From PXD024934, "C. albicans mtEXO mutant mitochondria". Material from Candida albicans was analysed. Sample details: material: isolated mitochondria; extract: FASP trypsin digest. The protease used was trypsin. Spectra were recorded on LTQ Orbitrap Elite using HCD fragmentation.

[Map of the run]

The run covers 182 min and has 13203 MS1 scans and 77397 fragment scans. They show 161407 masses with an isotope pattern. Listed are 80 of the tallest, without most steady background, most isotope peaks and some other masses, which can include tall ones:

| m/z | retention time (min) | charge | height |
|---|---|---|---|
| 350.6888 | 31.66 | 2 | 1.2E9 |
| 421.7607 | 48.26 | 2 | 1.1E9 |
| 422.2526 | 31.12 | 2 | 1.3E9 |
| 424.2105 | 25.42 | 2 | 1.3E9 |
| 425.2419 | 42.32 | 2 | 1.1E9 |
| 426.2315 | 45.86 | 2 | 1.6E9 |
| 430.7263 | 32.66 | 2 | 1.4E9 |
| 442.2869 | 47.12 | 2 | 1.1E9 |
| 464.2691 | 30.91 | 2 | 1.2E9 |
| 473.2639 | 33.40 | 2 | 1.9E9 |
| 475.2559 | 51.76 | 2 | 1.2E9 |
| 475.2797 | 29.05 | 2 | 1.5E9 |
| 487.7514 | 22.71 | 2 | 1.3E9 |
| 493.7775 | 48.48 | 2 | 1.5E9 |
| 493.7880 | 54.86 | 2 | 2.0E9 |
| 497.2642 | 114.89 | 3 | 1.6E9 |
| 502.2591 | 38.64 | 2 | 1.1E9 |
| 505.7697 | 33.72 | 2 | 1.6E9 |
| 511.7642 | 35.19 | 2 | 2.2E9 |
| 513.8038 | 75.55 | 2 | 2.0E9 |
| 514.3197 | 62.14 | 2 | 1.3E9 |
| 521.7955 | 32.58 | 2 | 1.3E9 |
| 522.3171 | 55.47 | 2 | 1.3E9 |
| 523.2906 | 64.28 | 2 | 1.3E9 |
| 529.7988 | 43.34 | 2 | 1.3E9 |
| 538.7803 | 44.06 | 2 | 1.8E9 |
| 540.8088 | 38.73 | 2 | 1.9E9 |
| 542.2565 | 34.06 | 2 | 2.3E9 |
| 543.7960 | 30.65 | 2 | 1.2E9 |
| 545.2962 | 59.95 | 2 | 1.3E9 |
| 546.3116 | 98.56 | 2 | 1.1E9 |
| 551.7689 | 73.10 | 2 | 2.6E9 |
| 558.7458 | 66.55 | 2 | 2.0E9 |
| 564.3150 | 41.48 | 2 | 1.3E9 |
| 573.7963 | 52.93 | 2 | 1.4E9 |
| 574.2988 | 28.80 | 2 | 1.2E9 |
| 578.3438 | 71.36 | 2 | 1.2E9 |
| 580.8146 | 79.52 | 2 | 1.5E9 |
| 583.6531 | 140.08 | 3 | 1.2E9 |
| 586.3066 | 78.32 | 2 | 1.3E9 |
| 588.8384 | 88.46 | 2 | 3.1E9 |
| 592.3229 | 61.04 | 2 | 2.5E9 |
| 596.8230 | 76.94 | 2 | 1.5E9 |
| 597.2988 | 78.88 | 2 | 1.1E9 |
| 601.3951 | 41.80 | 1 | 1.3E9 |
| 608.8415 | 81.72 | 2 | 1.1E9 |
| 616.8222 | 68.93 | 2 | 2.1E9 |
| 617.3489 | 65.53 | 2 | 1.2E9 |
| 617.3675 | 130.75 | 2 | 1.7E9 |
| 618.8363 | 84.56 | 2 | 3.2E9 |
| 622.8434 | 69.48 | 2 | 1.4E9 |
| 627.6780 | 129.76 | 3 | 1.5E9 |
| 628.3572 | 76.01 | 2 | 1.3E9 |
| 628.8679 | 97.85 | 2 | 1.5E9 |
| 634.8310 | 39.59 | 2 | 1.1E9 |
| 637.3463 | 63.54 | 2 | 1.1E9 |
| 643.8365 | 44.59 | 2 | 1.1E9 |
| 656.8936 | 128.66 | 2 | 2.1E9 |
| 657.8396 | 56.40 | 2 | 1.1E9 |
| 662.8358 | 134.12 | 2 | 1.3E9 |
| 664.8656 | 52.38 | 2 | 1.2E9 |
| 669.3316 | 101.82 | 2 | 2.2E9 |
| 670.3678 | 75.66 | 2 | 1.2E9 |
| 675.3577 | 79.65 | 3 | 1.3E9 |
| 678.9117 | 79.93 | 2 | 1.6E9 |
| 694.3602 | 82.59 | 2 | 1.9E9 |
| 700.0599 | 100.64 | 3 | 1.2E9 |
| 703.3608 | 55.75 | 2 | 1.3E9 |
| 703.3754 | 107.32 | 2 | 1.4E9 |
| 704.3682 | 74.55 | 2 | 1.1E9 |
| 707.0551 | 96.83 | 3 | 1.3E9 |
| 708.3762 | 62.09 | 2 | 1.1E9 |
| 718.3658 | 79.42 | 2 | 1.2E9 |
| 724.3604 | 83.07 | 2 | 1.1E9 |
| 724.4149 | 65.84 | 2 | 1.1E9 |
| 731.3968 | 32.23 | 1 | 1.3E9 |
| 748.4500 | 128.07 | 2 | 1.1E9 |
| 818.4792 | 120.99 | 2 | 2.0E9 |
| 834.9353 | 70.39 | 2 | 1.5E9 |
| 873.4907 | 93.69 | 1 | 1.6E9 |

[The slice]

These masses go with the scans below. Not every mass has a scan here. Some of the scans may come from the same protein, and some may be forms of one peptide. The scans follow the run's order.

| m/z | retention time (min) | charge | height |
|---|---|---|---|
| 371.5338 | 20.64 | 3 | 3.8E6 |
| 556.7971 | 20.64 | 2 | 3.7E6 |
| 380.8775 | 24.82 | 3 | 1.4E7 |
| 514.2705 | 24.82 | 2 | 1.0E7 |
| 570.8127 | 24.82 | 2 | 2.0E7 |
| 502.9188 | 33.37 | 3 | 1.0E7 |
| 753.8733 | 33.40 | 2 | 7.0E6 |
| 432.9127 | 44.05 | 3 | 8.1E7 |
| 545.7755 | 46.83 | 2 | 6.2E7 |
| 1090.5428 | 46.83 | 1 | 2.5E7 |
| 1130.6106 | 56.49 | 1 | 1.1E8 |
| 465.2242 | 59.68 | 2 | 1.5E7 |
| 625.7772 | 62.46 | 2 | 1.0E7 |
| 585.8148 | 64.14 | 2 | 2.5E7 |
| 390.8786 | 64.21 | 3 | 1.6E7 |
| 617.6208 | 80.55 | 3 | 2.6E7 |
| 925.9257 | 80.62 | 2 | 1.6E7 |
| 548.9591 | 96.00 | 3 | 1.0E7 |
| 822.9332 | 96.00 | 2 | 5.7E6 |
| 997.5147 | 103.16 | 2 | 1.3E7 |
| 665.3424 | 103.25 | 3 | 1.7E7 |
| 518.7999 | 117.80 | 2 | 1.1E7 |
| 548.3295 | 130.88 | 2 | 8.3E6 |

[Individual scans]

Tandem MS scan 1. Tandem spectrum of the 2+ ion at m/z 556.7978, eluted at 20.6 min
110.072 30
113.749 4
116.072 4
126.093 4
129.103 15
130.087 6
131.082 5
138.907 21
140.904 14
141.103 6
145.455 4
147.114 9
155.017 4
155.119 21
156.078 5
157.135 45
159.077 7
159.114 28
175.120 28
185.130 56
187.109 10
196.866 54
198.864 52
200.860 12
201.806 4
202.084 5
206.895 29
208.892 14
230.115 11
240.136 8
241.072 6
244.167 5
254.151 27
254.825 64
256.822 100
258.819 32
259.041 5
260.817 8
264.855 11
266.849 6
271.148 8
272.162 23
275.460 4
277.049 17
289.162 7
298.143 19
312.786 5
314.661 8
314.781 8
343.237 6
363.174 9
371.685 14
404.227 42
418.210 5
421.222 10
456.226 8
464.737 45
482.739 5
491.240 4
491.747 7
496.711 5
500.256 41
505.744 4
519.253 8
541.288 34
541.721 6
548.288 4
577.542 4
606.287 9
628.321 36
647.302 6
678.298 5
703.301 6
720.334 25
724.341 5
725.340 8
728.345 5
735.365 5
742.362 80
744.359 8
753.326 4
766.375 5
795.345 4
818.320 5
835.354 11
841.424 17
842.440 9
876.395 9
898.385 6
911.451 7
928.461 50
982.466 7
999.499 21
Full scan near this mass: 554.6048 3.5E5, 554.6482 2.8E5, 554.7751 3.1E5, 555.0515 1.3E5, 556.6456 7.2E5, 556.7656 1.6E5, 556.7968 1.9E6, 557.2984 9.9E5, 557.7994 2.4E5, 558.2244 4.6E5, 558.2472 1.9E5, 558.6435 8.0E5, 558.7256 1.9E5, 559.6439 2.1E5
Best candidate: IASVNSHGATR (confidence 0.99)
Protein: Calcium channel YVC1 (YVC1, Q5A2J7)
Peak annotations: 175.12 -> y1, 404.23 -> y4, 541.29 -> y5, 271.15 -> y5++, 628.32 -> y6, 314.66 -> y6++, 742.36 -> y7, 371.69 -> y7++, 841.42 -> y8, 421.22 -> y8++, 928.46 -> y9, 464.74 -> y9++, 999.50 -> y10, 500.26 -> y10++, 185.13 -> b2, 272.16 -> b3, 725.34 -> y7-NH3, 363.17 -> y7-NH3++, 456.23 -> y9-NH3++, 982.47 -> y10-NH3, 491.75 -> y10-NH3++, 254.15 -> b3-H2O, 157.14 -> a2, 244.17 -> a3, 548.29 -> p-NH3++, 131.08 -> AS-CO internal, 159.08 -> AS internal, 159.11 -> SV-CO internal, 187.11 -> SV internal, 202.08 -> NS internal, 230.12 -> GAT internal, 110.07 -> immonium H

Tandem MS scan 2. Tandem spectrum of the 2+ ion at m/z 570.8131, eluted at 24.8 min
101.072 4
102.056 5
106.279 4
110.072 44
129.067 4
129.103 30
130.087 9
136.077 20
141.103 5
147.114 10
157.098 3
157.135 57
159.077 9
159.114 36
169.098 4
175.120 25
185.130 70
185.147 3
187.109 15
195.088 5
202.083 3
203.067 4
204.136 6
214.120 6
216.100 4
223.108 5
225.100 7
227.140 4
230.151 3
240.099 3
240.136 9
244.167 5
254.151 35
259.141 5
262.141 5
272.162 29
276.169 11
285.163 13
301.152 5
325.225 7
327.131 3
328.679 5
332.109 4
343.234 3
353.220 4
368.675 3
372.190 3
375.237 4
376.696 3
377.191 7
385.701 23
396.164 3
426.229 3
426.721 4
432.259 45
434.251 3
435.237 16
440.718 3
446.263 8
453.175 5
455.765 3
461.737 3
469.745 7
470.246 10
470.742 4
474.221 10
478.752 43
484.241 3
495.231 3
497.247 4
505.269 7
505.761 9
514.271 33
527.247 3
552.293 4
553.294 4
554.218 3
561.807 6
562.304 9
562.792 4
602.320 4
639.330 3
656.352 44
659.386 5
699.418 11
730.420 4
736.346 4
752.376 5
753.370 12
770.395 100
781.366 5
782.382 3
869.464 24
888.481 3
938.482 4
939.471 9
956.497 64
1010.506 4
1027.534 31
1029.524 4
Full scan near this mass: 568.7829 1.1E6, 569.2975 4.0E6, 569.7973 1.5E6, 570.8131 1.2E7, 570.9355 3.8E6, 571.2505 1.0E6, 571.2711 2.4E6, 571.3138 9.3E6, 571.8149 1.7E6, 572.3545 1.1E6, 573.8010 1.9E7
Best candidate: IASVNSHGVTR (confidence 0.99)
Protein: a variant or close relative of Calcium channel YVC1 (YVC1, Q5A2J7)
Peak annotations: 175.12 -> y1, 276.17 -> y2, 375.24 -> y3, 432.26 -> y4, 285.16 -> y5++, 656.35 -> y6, 328.68 -> y6++, 770.40 -> y7, 385.70 -> y7++, 869.46 -> y8, 435.24 -> y8++, 956.50 -> y9, 478.75 -> y9++, 1027.53 -> y10, 514.27 -> y10++, 185.13 -> b2, 272.16 -> b3, 259.14 -> y2-NH3, 552.29 -> y5-NH3, 639.33 -> y6-NH3, 753.37 -> y7-NH3, 376.70 -> y7-H2O++, 377.19 -> y7-NH3++, 426.23 -> y8-H2O++, 426.72 -> y8-NH3++, 938.48 -> y9-H2O, 939.47 -> y9-NH3, 469.75 -> y9-H2O++, 1010.51 -> y10-NH3, 505.27 -> y10-H2O++, 505.76 -> y10-NH3++, 254.15 -> b3-H2O, 353.22 -> b4-H2O, 157.14 -> a2, 244.17 -> a3, 561.81 -> p-H2O++, 562.30 -> p-NH3++, 129.10 -> GV-CO internal, 157.10 -> GV internal, 159.08 -> AS internal, 159.11 -> SV-CO internal, 169.10 -> SV-H2O internal, 187.11 -> SV internal, 195.09 -> HG internal, 202.08 -> NS internal, 214.12 -> VN internal, 225.10 -> SH internal, 301.15 -> SVN internal, 372.19 -> ASVN internal, 396.16 -> NSHG internal, 110.07 -> immonium H

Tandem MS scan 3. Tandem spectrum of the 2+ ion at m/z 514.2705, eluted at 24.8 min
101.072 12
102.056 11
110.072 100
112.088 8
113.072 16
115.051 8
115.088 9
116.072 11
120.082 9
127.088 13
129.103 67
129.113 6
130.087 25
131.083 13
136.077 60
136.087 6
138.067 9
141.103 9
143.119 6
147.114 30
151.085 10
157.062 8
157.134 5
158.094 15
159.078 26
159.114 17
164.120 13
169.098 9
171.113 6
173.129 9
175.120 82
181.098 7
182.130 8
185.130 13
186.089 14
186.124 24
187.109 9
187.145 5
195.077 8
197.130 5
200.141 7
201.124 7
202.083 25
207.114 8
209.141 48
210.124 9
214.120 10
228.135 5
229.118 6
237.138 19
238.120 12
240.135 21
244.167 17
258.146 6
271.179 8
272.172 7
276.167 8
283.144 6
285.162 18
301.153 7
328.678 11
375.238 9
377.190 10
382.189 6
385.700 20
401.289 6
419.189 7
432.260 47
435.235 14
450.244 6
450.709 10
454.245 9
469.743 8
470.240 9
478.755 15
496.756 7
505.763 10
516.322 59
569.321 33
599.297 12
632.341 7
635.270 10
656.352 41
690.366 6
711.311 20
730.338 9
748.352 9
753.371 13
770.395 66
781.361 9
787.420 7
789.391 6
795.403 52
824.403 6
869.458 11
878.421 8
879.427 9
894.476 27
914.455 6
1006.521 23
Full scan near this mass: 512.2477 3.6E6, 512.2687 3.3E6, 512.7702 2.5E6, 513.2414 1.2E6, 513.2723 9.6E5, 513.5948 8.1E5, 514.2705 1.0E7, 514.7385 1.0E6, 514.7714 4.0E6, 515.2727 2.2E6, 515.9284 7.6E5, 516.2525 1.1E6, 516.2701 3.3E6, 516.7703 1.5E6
Compared with scan 2, the neutral mass is about 113.09 Da lighter. The two peak together, so the shorter may have broken off the longer in the ion source. Recurring here: that scan's y5++, y6, y6++, y7, y7++, y8, y8++ and y9++. Moved by the same mass: that scan's b3 to 159.08 (b2 here).
Best candidate: ASVNSHGVTR (confidence 0.99)
Protein: a variant or close relative of Calcium channel YVC1 (YVC1, Q5A2J7)
Peak annotations: 175.12 -> y1, 276.17 -> y2, 375.24 -> y3, 432.26 -> y4, 569.32 -> y5, 285.16 -> y5++, 656.35 -> y6, 328.68 -> y6++, 770.40 -> y7, 385.70 -> y7++, 869.46 -> y8, 435.24 -> y8++, 478.76 -> y9++, 159.08 -> b2, 258.15 -> b3, 158.09 -> y1-NH3, 753.37 -> y7-NH3, 377.19 -> y7-NH3++, 469.74 -> y9-H2O++, 470.24 -> y9-NH3++, 240.14 -> b3-H2O, 131.08 -> a2, 505.76 -> p-NH3++, 283.14 -> SVN-H2O internal, 301.15 -> SVN internal, 110.07 -> immonium H, 112.09 -> immonium R-NH3, 129.11 -> immonium R

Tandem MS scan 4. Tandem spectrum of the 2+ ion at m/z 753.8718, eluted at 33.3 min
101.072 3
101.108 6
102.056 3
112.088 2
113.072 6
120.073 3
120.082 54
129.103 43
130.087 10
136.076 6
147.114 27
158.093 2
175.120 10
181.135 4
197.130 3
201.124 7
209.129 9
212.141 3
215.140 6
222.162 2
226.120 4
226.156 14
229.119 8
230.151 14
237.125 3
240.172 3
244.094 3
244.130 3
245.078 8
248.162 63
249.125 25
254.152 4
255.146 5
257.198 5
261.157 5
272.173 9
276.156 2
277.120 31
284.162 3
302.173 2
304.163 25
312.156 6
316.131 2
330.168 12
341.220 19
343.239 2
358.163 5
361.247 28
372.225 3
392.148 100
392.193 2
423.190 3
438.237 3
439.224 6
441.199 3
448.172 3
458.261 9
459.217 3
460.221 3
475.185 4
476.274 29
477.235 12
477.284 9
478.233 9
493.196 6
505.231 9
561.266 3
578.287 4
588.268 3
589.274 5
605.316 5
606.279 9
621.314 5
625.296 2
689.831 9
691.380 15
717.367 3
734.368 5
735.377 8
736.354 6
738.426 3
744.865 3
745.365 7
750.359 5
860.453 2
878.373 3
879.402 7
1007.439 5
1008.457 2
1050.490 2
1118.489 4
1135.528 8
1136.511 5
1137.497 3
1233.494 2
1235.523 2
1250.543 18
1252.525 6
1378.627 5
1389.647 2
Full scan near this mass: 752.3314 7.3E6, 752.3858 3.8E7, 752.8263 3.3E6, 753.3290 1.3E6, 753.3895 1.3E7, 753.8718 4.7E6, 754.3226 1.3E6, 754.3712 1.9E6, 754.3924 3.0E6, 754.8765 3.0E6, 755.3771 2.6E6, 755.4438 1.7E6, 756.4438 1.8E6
Best candidate: KKDQQEEYWPR (confidence 0.90)
Protein: Hsp90 cochaperone (SBA1, A0A1D8PQ94)
Peak annotations: 175.12 -> y1, 272.17 -> y2, 621.31 -> y4, 750.36 -> y5, 879.40 -> y6, 1007.44 -> y7, 1135.53 -> y8, 1250.54 -> y9, 1378.63 -> y10, 689.83 -> y10++, 257.20 -> b2, 372.23 -> b3, 158.09 -> y1-NH3, 255.15 -> y2-NH3, 1118.49 -> y8-NH3, 1233.49 -> y9-NH3, 240.17 -> b2-NH3, 101.11 -> a1, 744.87 -> p-H2O++, 745.37 -> p-NH3++, 101.07 -> immonium Q, 102.06 -> immonium E, 112.09 -> immonium R-NH3, 136.08 -> immonium Y

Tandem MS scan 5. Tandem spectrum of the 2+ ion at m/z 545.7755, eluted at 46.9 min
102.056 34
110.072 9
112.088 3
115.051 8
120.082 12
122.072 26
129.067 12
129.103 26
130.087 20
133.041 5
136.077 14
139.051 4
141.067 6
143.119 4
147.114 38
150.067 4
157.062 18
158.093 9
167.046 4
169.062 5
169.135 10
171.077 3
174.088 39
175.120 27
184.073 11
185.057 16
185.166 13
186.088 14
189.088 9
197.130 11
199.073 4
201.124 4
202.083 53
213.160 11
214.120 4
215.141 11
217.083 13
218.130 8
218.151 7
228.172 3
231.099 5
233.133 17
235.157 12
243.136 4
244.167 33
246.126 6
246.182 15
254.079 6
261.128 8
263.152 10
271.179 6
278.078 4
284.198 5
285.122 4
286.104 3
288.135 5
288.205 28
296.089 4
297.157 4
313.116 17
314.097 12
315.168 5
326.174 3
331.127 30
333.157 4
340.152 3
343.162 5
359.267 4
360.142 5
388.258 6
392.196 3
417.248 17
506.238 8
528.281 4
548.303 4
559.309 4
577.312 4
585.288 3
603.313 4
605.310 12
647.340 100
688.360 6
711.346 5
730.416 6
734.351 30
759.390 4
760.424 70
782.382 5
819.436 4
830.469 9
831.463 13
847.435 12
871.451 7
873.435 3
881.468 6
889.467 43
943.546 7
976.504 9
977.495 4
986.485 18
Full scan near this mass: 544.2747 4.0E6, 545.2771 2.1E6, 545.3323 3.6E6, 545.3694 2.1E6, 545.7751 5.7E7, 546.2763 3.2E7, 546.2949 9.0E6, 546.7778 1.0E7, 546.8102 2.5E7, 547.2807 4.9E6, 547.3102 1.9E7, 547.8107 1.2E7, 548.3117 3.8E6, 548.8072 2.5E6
Best candidate: NSEITEELR (confidence 0.99)
Protein: Calcium channel YVC1 (YVC1, Q5A2J7)
Peak annotations: 175.12 -> y1, 288.21 -> y2, 417.25 -> y3, 647.34 -> y5, 760.42 -> y6, 889.47 -> y7, 976.50 -> y8, 202.08 -> b2, 331.13 -> b3, 158.09 -> y1-NH3, 271.18 -> y2-NH3, 528.28 -> y4-H2O, 315.17 -> y5-H2O++, 871.45 -> y7-H2O, 184.07 -> b2-H2O, 185.06 -> b2-NH3, 313.12 -> b3-H2O, 314.10 -> b3-NH3, 174.09 -> a2, 189.09 -> SE-CO internal, 197.13 -> IT-H2O internal, 199.07 -> SE-H2O internal, 215.14 -> IT internal, 217.08 -> SE internal, 231.10 -> TE internal, 243.14 -> EI internal, 360.14 -> TEE internal, 102.06 -> immonium E, 112.09 -> immonium R-NH3

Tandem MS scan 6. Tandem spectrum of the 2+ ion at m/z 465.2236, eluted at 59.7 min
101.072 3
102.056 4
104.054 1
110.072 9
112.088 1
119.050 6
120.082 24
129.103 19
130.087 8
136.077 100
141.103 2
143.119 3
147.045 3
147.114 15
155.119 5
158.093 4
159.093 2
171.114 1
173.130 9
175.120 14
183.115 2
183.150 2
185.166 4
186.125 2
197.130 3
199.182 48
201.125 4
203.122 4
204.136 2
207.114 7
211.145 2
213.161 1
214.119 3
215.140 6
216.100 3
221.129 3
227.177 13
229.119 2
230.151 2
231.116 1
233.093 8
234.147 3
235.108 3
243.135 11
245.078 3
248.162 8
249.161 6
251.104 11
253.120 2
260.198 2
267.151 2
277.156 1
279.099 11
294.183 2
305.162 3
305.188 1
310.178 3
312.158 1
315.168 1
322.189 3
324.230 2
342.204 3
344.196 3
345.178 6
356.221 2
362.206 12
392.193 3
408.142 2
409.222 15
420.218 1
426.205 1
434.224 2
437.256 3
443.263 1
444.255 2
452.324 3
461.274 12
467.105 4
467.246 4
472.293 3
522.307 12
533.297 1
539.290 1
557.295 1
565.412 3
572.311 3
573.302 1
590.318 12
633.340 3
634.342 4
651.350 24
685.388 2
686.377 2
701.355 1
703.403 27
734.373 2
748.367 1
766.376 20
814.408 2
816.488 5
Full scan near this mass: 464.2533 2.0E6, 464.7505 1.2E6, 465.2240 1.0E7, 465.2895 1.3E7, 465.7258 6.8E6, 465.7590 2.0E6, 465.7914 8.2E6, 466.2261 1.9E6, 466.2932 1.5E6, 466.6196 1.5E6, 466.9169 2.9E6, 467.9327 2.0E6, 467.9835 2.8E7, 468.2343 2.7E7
Best candidate: YDEISFR (confidence 0.99)
Protein: Calcium channel YVC1 (YVC1, Q5A2J7)
Peak annotations: 175.12 -> y1, 322.19 -> y2, 409.22 -> y3, 522.31 -> y4, 651.35 -> y5, 766.38 -> y6, 279.10 -> b2, 408.14 -> b3, 158.09 -> y1-NH3, 305.16 -> y2-NH3, 392.19 -> y3-NH3, 633.34 -> y5-H2O, 748.37 -> y6-H2O, 251.10 -> a2, 102.06 -> immonium E, 112.09 -> immonium R-NH3, 120.08 -> immonium F, 136.08 -> immonium Y
Apparently also in the isolation window: IIIEVNTK, 2+, precursor 465.29. Ions: 147.11 -> y1, 227.18 -> b2, 248.16 -> y2, 362.21 -> y3, 461.27 -> y4, 590.32 -> y5, 703.40 -> y6, 816.49 -> y7

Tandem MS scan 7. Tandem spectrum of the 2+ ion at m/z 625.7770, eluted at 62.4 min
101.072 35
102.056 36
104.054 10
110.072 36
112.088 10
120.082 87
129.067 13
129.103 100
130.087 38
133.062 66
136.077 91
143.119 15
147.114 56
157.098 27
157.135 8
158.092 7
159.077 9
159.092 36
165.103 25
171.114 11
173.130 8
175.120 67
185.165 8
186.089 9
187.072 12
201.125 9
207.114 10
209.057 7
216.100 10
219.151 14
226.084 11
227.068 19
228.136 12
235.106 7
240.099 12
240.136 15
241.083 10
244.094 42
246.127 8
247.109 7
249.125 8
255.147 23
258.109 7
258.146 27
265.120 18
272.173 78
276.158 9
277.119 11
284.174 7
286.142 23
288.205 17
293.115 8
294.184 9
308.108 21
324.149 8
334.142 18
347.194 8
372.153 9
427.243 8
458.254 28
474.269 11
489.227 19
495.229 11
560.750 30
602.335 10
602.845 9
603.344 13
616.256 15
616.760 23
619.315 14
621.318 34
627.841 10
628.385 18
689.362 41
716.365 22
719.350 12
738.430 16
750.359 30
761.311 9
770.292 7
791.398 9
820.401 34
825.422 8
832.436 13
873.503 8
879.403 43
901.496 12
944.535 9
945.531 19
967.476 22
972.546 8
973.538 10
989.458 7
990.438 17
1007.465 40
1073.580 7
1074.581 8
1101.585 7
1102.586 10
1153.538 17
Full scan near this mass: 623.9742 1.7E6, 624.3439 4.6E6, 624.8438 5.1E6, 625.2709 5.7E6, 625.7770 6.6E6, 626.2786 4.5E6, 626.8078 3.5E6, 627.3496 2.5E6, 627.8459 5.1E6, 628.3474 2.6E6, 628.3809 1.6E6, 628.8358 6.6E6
Relative to scan 4, the neutral mass is about 256.19 Da lighter. The peaks in common include scan 4's y1, y2, y4, y5 and y6.
Best candidate: DQQEEYWPR (confidence 0.99)
Protein: Hsp90 cochaperone (SBA1, A0A1D8PQ94)
Peak annotations: 175.12 -> y1, 272.17 -> y2, 458.25 -> y3, 621.32 -> y4, 750.36 -> y5, 879.40 -> y6, 1007.47 -> y7, 244.09 -> b2, 372.15 -> b3, 158.09 -> y1-NH3, 255.15 -> y2-NH3, 989.46 -> y7-H2O, 990.44 -> y7-NH3, 495.23 -> y7-H2O++, 226.08 -> b2-H2O, 227.07 -> b2-NH3, 216.10 -> a2, 101.07 -> immonium Q, 102.06 -> immonium E, 112.09 -> immonium R-NH3, 136.08 -> immonium Y, 159.09 -> immonium W

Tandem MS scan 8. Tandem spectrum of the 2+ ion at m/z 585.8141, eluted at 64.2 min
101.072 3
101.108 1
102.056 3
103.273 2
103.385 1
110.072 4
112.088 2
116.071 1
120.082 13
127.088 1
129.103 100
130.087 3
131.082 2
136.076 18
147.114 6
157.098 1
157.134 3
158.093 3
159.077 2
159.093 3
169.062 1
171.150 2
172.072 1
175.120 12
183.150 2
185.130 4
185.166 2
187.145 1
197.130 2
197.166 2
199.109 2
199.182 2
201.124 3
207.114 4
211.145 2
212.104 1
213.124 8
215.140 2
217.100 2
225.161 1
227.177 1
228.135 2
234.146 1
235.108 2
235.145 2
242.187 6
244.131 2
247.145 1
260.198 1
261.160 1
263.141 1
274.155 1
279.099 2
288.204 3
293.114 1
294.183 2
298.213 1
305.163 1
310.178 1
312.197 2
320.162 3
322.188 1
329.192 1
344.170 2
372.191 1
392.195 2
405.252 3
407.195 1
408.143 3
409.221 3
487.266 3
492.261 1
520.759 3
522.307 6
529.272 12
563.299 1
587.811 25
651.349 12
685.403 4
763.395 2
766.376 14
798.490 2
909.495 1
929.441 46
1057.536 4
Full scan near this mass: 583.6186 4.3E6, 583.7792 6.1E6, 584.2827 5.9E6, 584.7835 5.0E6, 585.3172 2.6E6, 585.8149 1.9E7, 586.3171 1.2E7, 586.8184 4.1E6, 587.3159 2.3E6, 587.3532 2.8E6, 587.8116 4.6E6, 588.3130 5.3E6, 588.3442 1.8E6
Relative to scan 6, the neutral mass is about 241.18 Da heavier. Shared peaks include that scan's y1, y2, y3, y4, y5 and y6.
Best candidate: IKYDEISFR (confidence 0.99)
Protein: Calcium channel YVC1 (YVC1, Q5A2J7)
Peak annotations: 175.12 -> y1, 322.19 -> y2, 409.22 -> y3, 522.31 -> y4, 651.35 -> y5, 766.38 -> y6, 929.44 -> y7, 1057.54 -> y8, 529.27 -> y8++, 242.19 -> b2, 405.25 -> b3, 158.09 -> y1-NH3, 305.16 -> y2-NH3, 392.20 -> y3-NH3, 520.76 -> y8-NH3++, 225.16 -> b2-NH3, 407.20 -> KYD internal, 408.14 -> YDE internal, 101.11 -> immonium K, 102.06 -> immonium E, 112.09 -> immonium R-NH3, 120.08 -> immonium F, 136.08 -> immonium Y

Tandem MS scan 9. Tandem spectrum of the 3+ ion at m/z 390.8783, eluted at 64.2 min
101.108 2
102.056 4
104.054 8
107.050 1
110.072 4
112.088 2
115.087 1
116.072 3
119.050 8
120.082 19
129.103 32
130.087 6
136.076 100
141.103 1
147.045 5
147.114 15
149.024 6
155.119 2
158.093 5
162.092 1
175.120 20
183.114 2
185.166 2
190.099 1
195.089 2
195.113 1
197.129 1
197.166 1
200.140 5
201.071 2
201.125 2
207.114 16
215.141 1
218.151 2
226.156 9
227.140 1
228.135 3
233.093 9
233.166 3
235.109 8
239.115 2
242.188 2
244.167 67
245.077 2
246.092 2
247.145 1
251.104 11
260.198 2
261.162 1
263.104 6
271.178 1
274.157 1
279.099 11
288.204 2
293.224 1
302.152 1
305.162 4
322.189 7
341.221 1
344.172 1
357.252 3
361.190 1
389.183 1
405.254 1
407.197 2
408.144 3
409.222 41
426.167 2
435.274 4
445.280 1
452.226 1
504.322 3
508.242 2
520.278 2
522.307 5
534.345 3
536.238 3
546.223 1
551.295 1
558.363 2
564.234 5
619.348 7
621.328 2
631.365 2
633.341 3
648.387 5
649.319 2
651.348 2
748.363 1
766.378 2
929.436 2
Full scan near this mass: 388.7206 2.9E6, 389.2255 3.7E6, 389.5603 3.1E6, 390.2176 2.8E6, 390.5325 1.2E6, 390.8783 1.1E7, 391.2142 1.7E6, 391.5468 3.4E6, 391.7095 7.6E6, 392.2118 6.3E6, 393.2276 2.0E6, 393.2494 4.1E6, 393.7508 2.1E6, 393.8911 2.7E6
The same neutral mass as scan 8, in a different charge state and at about the same time. The peaks in common include scan 8's b3, y1, y2, y3, y4, y5, y6 and y7.
Best candidate: IKYDEISFR (confidence 0.99)
Protein: Calcium channel YVC1 (YVC1, Q5A2J7)
Peak annotations: 175.12 -> y1, 322.19 -> y2, 409.22 -> y3, 522.31 -> y4, 651.35 -> y5, 766.38 -> y6, 929.44 -> y7, 242.19 -> b2, 405.25 -> b3, 520.28 -> b4, 649.32 -> b5, 158.09 -> y1-NH3, 305.16 -> y2-NH3, 633.34 -> y5-H2O, 748.36 -> y6-H2O, 621.33 -> a5, 407.20 -> KYD internal, 408.14 -> YDE internal, 536.24 -> KYDE internal, 101.11 -> immonium K, 102.06 -> immonium E, 112.09 -> immonium R-NH3, 120.08 -> immonium F, 136.08 -> immonium Y

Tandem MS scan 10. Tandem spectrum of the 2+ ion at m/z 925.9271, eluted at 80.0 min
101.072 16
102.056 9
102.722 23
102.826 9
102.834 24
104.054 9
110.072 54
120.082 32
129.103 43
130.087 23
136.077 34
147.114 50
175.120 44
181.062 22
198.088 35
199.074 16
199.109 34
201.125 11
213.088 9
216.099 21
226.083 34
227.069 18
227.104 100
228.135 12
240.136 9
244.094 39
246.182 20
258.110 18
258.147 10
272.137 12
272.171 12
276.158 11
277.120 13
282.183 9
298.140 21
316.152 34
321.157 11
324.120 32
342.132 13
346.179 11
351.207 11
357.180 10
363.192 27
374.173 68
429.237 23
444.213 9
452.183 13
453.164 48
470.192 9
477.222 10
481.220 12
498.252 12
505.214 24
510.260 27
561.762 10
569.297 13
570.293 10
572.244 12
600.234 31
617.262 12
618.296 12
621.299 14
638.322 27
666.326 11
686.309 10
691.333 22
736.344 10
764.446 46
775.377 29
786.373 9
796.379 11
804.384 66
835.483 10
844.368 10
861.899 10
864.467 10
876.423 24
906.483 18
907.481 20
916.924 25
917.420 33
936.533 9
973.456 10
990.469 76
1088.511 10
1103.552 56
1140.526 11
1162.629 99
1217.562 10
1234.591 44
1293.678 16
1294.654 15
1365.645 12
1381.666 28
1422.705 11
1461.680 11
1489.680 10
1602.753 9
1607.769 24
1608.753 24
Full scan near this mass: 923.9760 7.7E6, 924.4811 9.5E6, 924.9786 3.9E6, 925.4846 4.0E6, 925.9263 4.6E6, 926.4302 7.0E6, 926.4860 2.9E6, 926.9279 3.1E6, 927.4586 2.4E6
Best candidate: QDPEFMINTHQFSEK (confidence 0.99)
Protein: Calcium channel YVC1 (YVC1, Q5A2J7)
Peak annotations: 147.11 -> y1, 276.16 -> y2, 363.19 -> y3, 510.26 -> y4, 638.32 -> y5, 775.38 -> y6, 876.42 -> y7, 990.47 -> y8, 1103.55 -> y9, 1234.59 -> y10, 1381.67 -> y11, 691.33 -> y11++, 1607.77 -> y13, 804.38 -> y13++, 861.90 -> y14++, 244.09 -> b2, 470.19 -> b4, 617.26 -> b5, 129.10 -> y1-H2O, 130.09 -> y1-NH3, 258.15 -> y2-H2O, 621.30 -> y5-NH3, 973.46 -> y8-NH3, 1217.56 -> y10-NH3, 226.08 -> b2-H2O, 227.07 -> b2-NH3, 324.12 -> b3-NH3, 452.18 -> b4-H2O, 453.16 -> b4-NH3, 600.23 -> b5-NH3, 844.37 -> b7-NH3, 101.07 -> a1, 216.10 -> a2, 916.92 -> p-H2O++, 917.42 -> p-NH3++, 199.11 -> PE-CO internal, 213.09 -> DP internal, 227.10 -> PE internal, 228.14 -> IN internal, 277.12 -> EF internal, 342.13 -> DPE internal, 374.17 -> PEF internal, 481.22 -> NTHQ internal, 505.21 -> PEFM internal, 618.30 -> PEFMI internal, 102.06 -> immonium E, 104.05 -> immonium M, 110.07 -> immonium H, 120.08 -> immonium F

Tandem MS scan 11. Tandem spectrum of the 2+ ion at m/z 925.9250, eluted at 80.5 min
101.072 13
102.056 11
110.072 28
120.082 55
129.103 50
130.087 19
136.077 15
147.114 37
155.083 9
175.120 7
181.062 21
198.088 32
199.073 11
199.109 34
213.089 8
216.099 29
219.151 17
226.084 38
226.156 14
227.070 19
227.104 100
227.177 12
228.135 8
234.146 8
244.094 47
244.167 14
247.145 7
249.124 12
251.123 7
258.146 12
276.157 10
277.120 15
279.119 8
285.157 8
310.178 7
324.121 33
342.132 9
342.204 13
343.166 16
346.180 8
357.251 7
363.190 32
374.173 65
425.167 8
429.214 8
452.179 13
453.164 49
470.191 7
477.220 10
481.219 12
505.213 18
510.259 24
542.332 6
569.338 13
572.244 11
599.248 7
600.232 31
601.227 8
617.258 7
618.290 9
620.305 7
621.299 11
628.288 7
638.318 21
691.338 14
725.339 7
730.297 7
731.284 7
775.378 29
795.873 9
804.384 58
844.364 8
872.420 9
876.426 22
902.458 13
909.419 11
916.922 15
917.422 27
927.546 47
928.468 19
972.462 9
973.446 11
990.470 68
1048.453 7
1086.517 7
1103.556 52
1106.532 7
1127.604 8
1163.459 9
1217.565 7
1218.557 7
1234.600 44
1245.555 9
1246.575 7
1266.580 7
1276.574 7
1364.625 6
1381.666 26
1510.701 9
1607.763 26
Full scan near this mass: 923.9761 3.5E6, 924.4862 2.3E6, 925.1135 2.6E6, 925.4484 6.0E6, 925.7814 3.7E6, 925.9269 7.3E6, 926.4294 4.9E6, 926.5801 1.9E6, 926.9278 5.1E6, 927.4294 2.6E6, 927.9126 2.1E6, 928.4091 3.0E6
Same precursor as scan 10. Shared peaks include scan 10's y7, y8, y9, y10, y11, y11++, y13 and y13++.
Best candidate: QDPEFMINTHQFSEK (confidence 0.99)
Protein: Calcium channel YVC1 (YVC1, Q5A2J7)
Peak annotations: 147.11 -> y1, 276.16 -> y2, 363.19 -> y3, 510.26 -> y4, 638.32 -> y5, 775.38 -> y6, 876.43 -> y7, 990.47 -> y8, 1103.56 -> y9, 1234.60 -> y10, 1381.67 -> y11, 691.34 -> y11++, 1510.70 -> y12, 1607.76 -> y13, 804.38 -> y13++, 244.09 -> b2, 470.19 -> b4, 617.26 -> b5, 129.10 -> y1-H2O, 130.09 -> y1-NH3, 258.15 -> y2-H2O, 620.31 -> y5-H2O, 972.46 -> y8-H2O, 973.45 -> y8-NH3, 1217.57 -> y10-NH3, 795.87 -> y13-NH3++, 226.08 -> b2-H2O, 227.07 -> b2-NH3, 324.12 -> b3-NH3, 452.18 -> b4-H2O, 453.16 -> b4-NH3, 599.25 -> b5-H2O, 600.23 -> b5-NH3, 730.30 -> b6-H2O, 844.36 -> b7-NH3, 101.07 -> a1, 216.10 -> a2, 916.92 -> p-H2O++, 917.42 -> p-NH3++, 199.11 -> PE-CO internal, 213.09 -> DP internal, 227.10 -> PE internal, 228.14 -> IN internal, 249.12 -> EF-CO internal, 251.12 -> FM-CO internal, 277.12 -> EF internal, 279.12 -> FM internal, 342.13 -> DPE internal, 374.17 -> PEF internal, 481.22 -> NTHQ internal, 505.21 -> PEFM internal, 102.06 -> immonium E, 110.07 -> immonium H, 120.08 -> immonium F

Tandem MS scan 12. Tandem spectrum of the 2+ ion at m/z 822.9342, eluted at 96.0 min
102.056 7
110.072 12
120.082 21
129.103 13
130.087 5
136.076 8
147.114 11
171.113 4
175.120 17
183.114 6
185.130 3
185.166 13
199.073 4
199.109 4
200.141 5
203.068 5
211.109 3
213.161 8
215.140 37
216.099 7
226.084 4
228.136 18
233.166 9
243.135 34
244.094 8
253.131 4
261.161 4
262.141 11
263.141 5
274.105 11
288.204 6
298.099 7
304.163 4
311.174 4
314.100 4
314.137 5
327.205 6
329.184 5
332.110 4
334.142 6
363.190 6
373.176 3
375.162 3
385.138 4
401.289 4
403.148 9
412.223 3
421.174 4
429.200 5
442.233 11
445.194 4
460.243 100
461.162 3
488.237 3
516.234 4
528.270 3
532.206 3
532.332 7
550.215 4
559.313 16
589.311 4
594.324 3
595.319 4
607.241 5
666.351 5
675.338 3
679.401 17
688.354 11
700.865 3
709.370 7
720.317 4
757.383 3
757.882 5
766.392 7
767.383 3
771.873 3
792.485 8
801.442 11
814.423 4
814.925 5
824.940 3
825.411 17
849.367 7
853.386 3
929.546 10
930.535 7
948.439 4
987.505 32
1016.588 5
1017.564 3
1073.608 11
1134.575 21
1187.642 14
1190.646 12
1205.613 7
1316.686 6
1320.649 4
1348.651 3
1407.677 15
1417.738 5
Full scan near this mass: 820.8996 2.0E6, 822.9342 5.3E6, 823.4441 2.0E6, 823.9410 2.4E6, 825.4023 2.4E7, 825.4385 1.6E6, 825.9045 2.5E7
Best candidate: INTENGSHIFMILR (confidence 0.99)
Protein: Hsp90 cochaperone (SBA1, A0A1D8PQ94)
Peak annotations: 175.12 -> y1, 288.20 -> y2, 401.29 -> y3, 532.33 -> y4, 679.40 -> y5, 792.49 -> y6, 929.55 -> y7, 1073.61 -> y9, 1187.64 -> y10, 594.32 -> y10++, 1316.69 -> y11, 1417.74 -> y12, 709.37 -> y12++, 766.39 -> y13++, 228.14 -> b2, 329.18 -> b3, 853.39 -> b8, 757.38 -> y13-H2O++, 757.88 -> y13-NH3++, 211.11 -> b2-NH3, 311.17 -> b3-H2O, 200.14 -> a2, 814.42 -> p-NH3++, 102.06 -> immonium E, 110.07 -> immonium H, 120.08 -> immonium F, 814.93 -> p-NH3++ isotope

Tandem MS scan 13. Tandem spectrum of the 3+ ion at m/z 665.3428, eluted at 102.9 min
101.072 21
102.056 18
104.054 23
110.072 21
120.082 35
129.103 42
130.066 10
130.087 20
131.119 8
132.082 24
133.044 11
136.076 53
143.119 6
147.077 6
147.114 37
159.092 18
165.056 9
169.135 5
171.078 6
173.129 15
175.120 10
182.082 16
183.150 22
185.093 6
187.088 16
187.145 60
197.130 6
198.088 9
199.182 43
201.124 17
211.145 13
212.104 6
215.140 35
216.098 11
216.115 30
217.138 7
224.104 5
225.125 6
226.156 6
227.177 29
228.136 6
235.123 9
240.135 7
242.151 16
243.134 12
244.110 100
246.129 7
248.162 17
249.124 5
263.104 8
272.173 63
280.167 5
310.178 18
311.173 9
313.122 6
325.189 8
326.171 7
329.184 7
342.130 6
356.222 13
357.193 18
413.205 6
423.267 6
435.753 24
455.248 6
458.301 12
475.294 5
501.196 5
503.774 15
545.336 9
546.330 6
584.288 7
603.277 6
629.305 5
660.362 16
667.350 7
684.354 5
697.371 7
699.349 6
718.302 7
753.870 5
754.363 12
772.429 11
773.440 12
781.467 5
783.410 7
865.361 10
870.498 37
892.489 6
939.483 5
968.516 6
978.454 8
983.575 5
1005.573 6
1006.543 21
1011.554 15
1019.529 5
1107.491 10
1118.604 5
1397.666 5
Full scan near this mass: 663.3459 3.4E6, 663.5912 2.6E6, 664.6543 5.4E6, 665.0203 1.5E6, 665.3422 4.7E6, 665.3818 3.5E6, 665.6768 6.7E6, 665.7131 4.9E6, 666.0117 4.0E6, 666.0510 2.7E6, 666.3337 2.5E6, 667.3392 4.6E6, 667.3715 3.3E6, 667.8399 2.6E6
Best candidate: GWIIQSSTDPHSYVLYK (confidence 0.99)
Protein: Calcium channel YVC1 (YVC1, Q5A2J7)
Peak annotations: 147.11 -> y1, 310.18 -> y2, 423.27 -> y3, 772.43 -> y6, 455.25 -> y7++, 1006.54 -> y8, 503.77 -> y8++, 244.11 -> b2, 357.19 -> b3, 129.10 -> y1-H2O, 130.09 -> y1-NH3, 147.08 -> y2-NH3++, 753.87 -> y13-H2O++, 754.36 -> y13-NH3++, 216.12 -> a2, 311.17 -> IQS-H2O internal, 329.18 -> IQS internal, 584.29 -> PHSYV internal, 697.37 -> PHSYVL internal, 101.07 -> immonium Q, 110.07 -> immonium H, 136.08 -> immonium Y, 159.09 -> immonium W

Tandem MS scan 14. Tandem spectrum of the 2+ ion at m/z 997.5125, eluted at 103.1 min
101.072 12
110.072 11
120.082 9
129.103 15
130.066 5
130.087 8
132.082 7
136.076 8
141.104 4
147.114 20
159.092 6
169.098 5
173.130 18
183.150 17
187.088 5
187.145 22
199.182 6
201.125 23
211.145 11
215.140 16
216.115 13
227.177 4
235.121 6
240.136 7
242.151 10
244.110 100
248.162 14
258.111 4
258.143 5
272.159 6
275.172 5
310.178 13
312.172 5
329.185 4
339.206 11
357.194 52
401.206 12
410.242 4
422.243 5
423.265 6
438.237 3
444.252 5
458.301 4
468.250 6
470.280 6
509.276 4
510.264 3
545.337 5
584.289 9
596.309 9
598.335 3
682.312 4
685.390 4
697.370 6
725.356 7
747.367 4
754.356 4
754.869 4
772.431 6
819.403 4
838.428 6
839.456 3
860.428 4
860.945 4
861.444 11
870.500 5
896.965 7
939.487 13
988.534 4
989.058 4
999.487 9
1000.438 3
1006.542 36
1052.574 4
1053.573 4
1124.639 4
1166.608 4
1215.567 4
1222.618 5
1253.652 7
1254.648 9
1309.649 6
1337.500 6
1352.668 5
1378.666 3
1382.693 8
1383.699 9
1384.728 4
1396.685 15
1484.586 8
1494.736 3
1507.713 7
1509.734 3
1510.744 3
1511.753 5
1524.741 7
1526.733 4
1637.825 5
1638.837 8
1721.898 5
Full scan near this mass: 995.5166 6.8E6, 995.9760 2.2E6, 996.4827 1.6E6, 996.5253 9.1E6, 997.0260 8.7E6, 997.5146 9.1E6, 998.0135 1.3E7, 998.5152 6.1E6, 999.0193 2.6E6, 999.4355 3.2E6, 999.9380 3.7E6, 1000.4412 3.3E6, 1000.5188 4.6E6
The same neutral mass as scan 13, at another charge and at about the same time. The peaks in common include scan 13's b2, b3, y1, y2, y3, y6 and y8.
Best candidate: GWIIQSSTDPHSYVLYK (confidence 0.99)
Protein: Calcium channel YVC1 (YVC1, Q5A2J7)
Peak annotations: 147.11 -> y1, 310.18 -> y2, 423.27 -> y3, 685.39 -> y5, 772.43 -> y6, 1006.54 -> y8, 1222.62 -> y10, 1309.65 -> y11, 1396.69 -> y12, 1524.74 -> y13, 1637.83 -> y14, 244.11 -> b2, 357.19 -> b3, 470.28 -> b4, 598.34 -> b5, 129.10 -> y1-H2O, 130.09 -> y1-NH3, 988.53 -> y8-H2O, 1378.67 -> y12-H2O, 1507.71 -> y13-NH3, 754.36 -> y13-NH3++, 216.12 -> a2, 329.19 -> IQS internal, 584.29 -> PHSYV internal, 697.37 -> PHSYVL internal, 101.07 -> immonium Q, 110.07 -> immonium H, 136.08 -> immonium Y, 159.09 -> immonium W, 1638.84 -> y14 isotope

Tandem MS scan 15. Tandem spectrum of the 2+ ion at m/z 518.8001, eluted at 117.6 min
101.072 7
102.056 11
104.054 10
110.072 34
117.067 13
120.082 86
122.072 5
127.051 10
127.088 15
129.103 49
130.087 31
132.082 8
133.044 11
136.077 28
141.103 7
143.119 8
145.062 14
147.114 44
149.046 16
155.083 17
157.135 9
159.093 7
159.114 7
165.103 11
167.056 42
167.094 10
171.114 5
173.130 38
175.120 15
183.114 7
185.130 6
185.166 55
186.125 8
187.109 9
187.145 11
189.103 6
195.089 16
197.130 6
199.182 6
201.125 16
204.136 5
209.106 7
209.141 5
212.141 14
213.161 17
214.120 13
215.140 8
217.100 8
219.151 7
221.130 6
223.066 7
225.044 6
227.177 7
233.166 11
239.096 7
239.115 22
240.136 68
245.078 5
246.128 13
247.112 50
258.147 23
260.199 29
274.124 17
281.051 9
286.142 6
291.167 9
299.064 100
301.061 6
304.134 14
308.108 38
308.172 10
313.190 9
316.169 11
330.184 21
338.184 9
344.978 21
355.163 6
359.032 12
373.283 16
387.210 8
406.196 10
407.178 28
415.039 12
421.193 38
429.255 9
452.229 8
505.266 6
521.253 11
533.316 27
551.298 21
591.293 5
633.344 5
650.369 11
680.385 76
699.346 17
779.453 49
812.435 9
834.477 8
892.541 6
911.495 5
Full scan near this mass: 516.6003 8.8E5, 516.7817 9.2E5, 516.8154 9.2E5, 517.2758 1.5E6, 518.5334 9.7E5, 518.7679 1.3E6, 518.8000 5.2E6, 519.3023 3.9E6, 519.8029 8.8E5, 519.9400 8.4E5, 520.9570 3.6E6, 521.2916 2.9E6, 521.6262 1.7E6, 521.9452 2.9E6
Best candidate: GSLVFC(+57.02)LLK (confidence 0.99)
Protein: Calcium channel YVC1 (YVC1, Q5A2J7)
Peak annotations: 147.11 -> y1, 260.20 -> y2, 373.28 -> y3, 533.32 -> y4, 680.39 -> y5, 779.45 -> y6, 892.54 -> y7, 145.06 -> b2, 258.15 -> b3, 129.10 -> y1-H2O, 130.09 -> y1-NH3, 127.05 -> b2-H2O, 240.14 -> b3-H2O, 117.07 -> a2, 387.21 -> C(+57.02)LL internal, 407.18 -> VFC(+57.02) internal, 421.19 -> FC(+57.02)L internal, 120.08 -> immonium F, 133.04 -> immonium C(cam)

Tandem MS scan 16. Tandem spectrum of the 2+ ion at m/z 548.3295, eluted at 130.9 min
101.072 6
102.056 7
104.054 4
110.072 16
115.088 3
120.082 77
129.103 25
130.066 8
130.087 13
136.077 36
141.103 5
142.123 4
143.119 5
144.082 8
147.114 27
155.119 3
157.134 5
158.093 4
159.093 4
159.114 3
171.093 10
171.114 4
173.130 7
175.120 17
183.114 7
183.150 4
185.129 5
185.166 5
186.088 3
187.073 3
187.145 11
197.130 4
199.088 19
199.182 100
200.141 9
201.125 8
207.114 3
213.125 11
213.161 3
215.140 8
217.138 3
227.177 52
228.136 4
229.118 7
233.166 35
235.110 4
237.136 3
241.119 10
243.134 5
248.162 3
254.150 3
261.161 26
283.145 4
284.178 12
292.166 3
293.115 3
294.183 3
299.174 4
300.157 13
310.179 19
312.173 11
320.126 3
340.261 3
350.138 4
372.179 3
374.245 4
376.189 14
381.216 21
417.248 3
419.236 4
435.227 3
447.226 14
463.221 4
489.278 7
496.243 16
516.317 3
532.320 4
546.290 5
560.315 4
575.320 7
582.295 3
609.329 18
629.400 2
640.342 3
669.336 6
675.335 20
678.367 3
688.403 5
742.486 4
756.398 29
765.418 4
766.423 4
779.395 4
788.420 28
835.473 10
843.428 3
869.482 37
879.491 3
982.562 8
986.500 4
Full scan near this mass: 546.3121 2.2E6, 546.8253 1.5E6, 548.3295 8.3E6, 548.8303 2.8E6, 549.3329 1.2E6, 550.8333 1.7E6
Best candidate: LLLFLDAYK (confidence 0.99)
Protein: Calcium channel YVC1 (YVC1, Q5A2J7)
Peak annotations: 147.11 -> y1, 310.18 -> y2, 381.22 -> y3, 496.24 -> y4, 609.33 -> y5, 756.40 -> y6, 869.48 -> y7, 982.56 -> y8, 227.18 -> b2, 340.26 -> b3, 129.10 -> y1-H2O, 130.09 -> y1-NH3, 292.17 -> y2-H2O, 199.18 -> a2, 187.07 -> DA internal, 201.13 -> LD-CO internal, 207.11 -> AY-CO internal, 229.12 -> LD internal, 233.17 -> LF-CO internal, 235.11 -> AY internal, 261.16 -> LF internal, 300.16 -> LDA internal, 350.14 -> DAY internal, 374.25 -> LLF internal, 376.19 -> FLD internal, 447.23 -> FLDA internal, 463.22 -> LDAY internal, 489.28 -> LFLD internal, 120.08 -> immonium F, 136.08 -> immonium Y

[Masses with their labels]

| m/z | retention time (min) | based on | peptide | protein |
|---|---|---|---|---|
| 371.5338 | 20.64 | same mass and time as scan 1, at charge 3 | IASVNSHGATR | YVC1 |
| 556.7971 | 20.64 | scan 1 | IASVNSHGATR | YVC1 |
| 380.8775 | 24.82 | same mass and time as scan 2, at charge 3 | IASVNSHGVTR | a variant or close relative of YVC1 |
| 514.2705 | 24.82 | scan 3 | ASVNSHGVTR | a variant or close relative of YVC1 |
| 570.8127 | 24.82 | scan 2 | IASVNSHGVTR | a variant or close relative of YVC1 |
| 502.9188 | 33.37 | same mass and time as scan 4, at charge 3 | KKDQQEEYWPR | SBA1 |
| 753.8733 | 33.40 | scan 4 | KKDQQEEYWPR | SBA1 |
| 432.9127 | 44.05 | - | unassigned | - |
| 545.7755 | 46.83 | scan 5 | NSEITEELR | YVC1 |
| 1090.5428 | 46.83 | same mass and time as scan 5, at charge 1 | NSEITEELR | YVC1 |
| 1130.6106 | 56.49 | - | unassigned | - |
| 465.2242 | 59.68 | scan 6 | YDEISFR | YVC1 |
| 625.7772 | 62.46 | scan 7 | DQQEEYWPR | SBA1 |
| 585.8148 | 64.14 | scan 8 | IKYDEISFR | YVC1 |
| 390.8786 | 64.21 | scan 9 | IKYDEISFR | YVC1 |
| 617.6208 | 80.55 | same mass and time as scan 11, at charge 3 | QDPEFMINTHQFSEK | YVC1 |
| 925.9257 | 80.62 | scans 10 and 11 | QDPEFMINTHQFSEK | YVC1 |
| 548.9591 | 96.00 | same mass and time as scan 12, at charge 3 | INTENGSHIFMILR | SBA1 |
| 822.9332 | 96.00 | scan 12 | INTENGSHIFMILR | SBA1 |
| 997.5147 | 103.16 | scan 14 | GWIIQSSTDPHSYVLYK | YVC1 |
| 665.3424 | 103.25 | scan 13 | GWIIQSSTDPHSYVLYK | YVC1 |
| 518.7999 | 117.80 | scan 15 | GSLVFC(+57.02)LLK | YVC1 |
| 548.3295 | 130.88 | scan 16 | LLLFLDAYK | YVC1 |

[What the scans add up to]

- Scans 1, 2, 3, 5, 6, 8, 9, 10, 11, 13, 14, 15 and 16: 10 peptides of Calcium channel YVC1 (YVC1, Q5A2J7) or of its close relatives.
- Scans 4, 7 and 12: 3 peptides of Hsp90 cochaperone (SBA1, A0A1D8PQ94). These scans cover residues 81-105 of its 221 residues.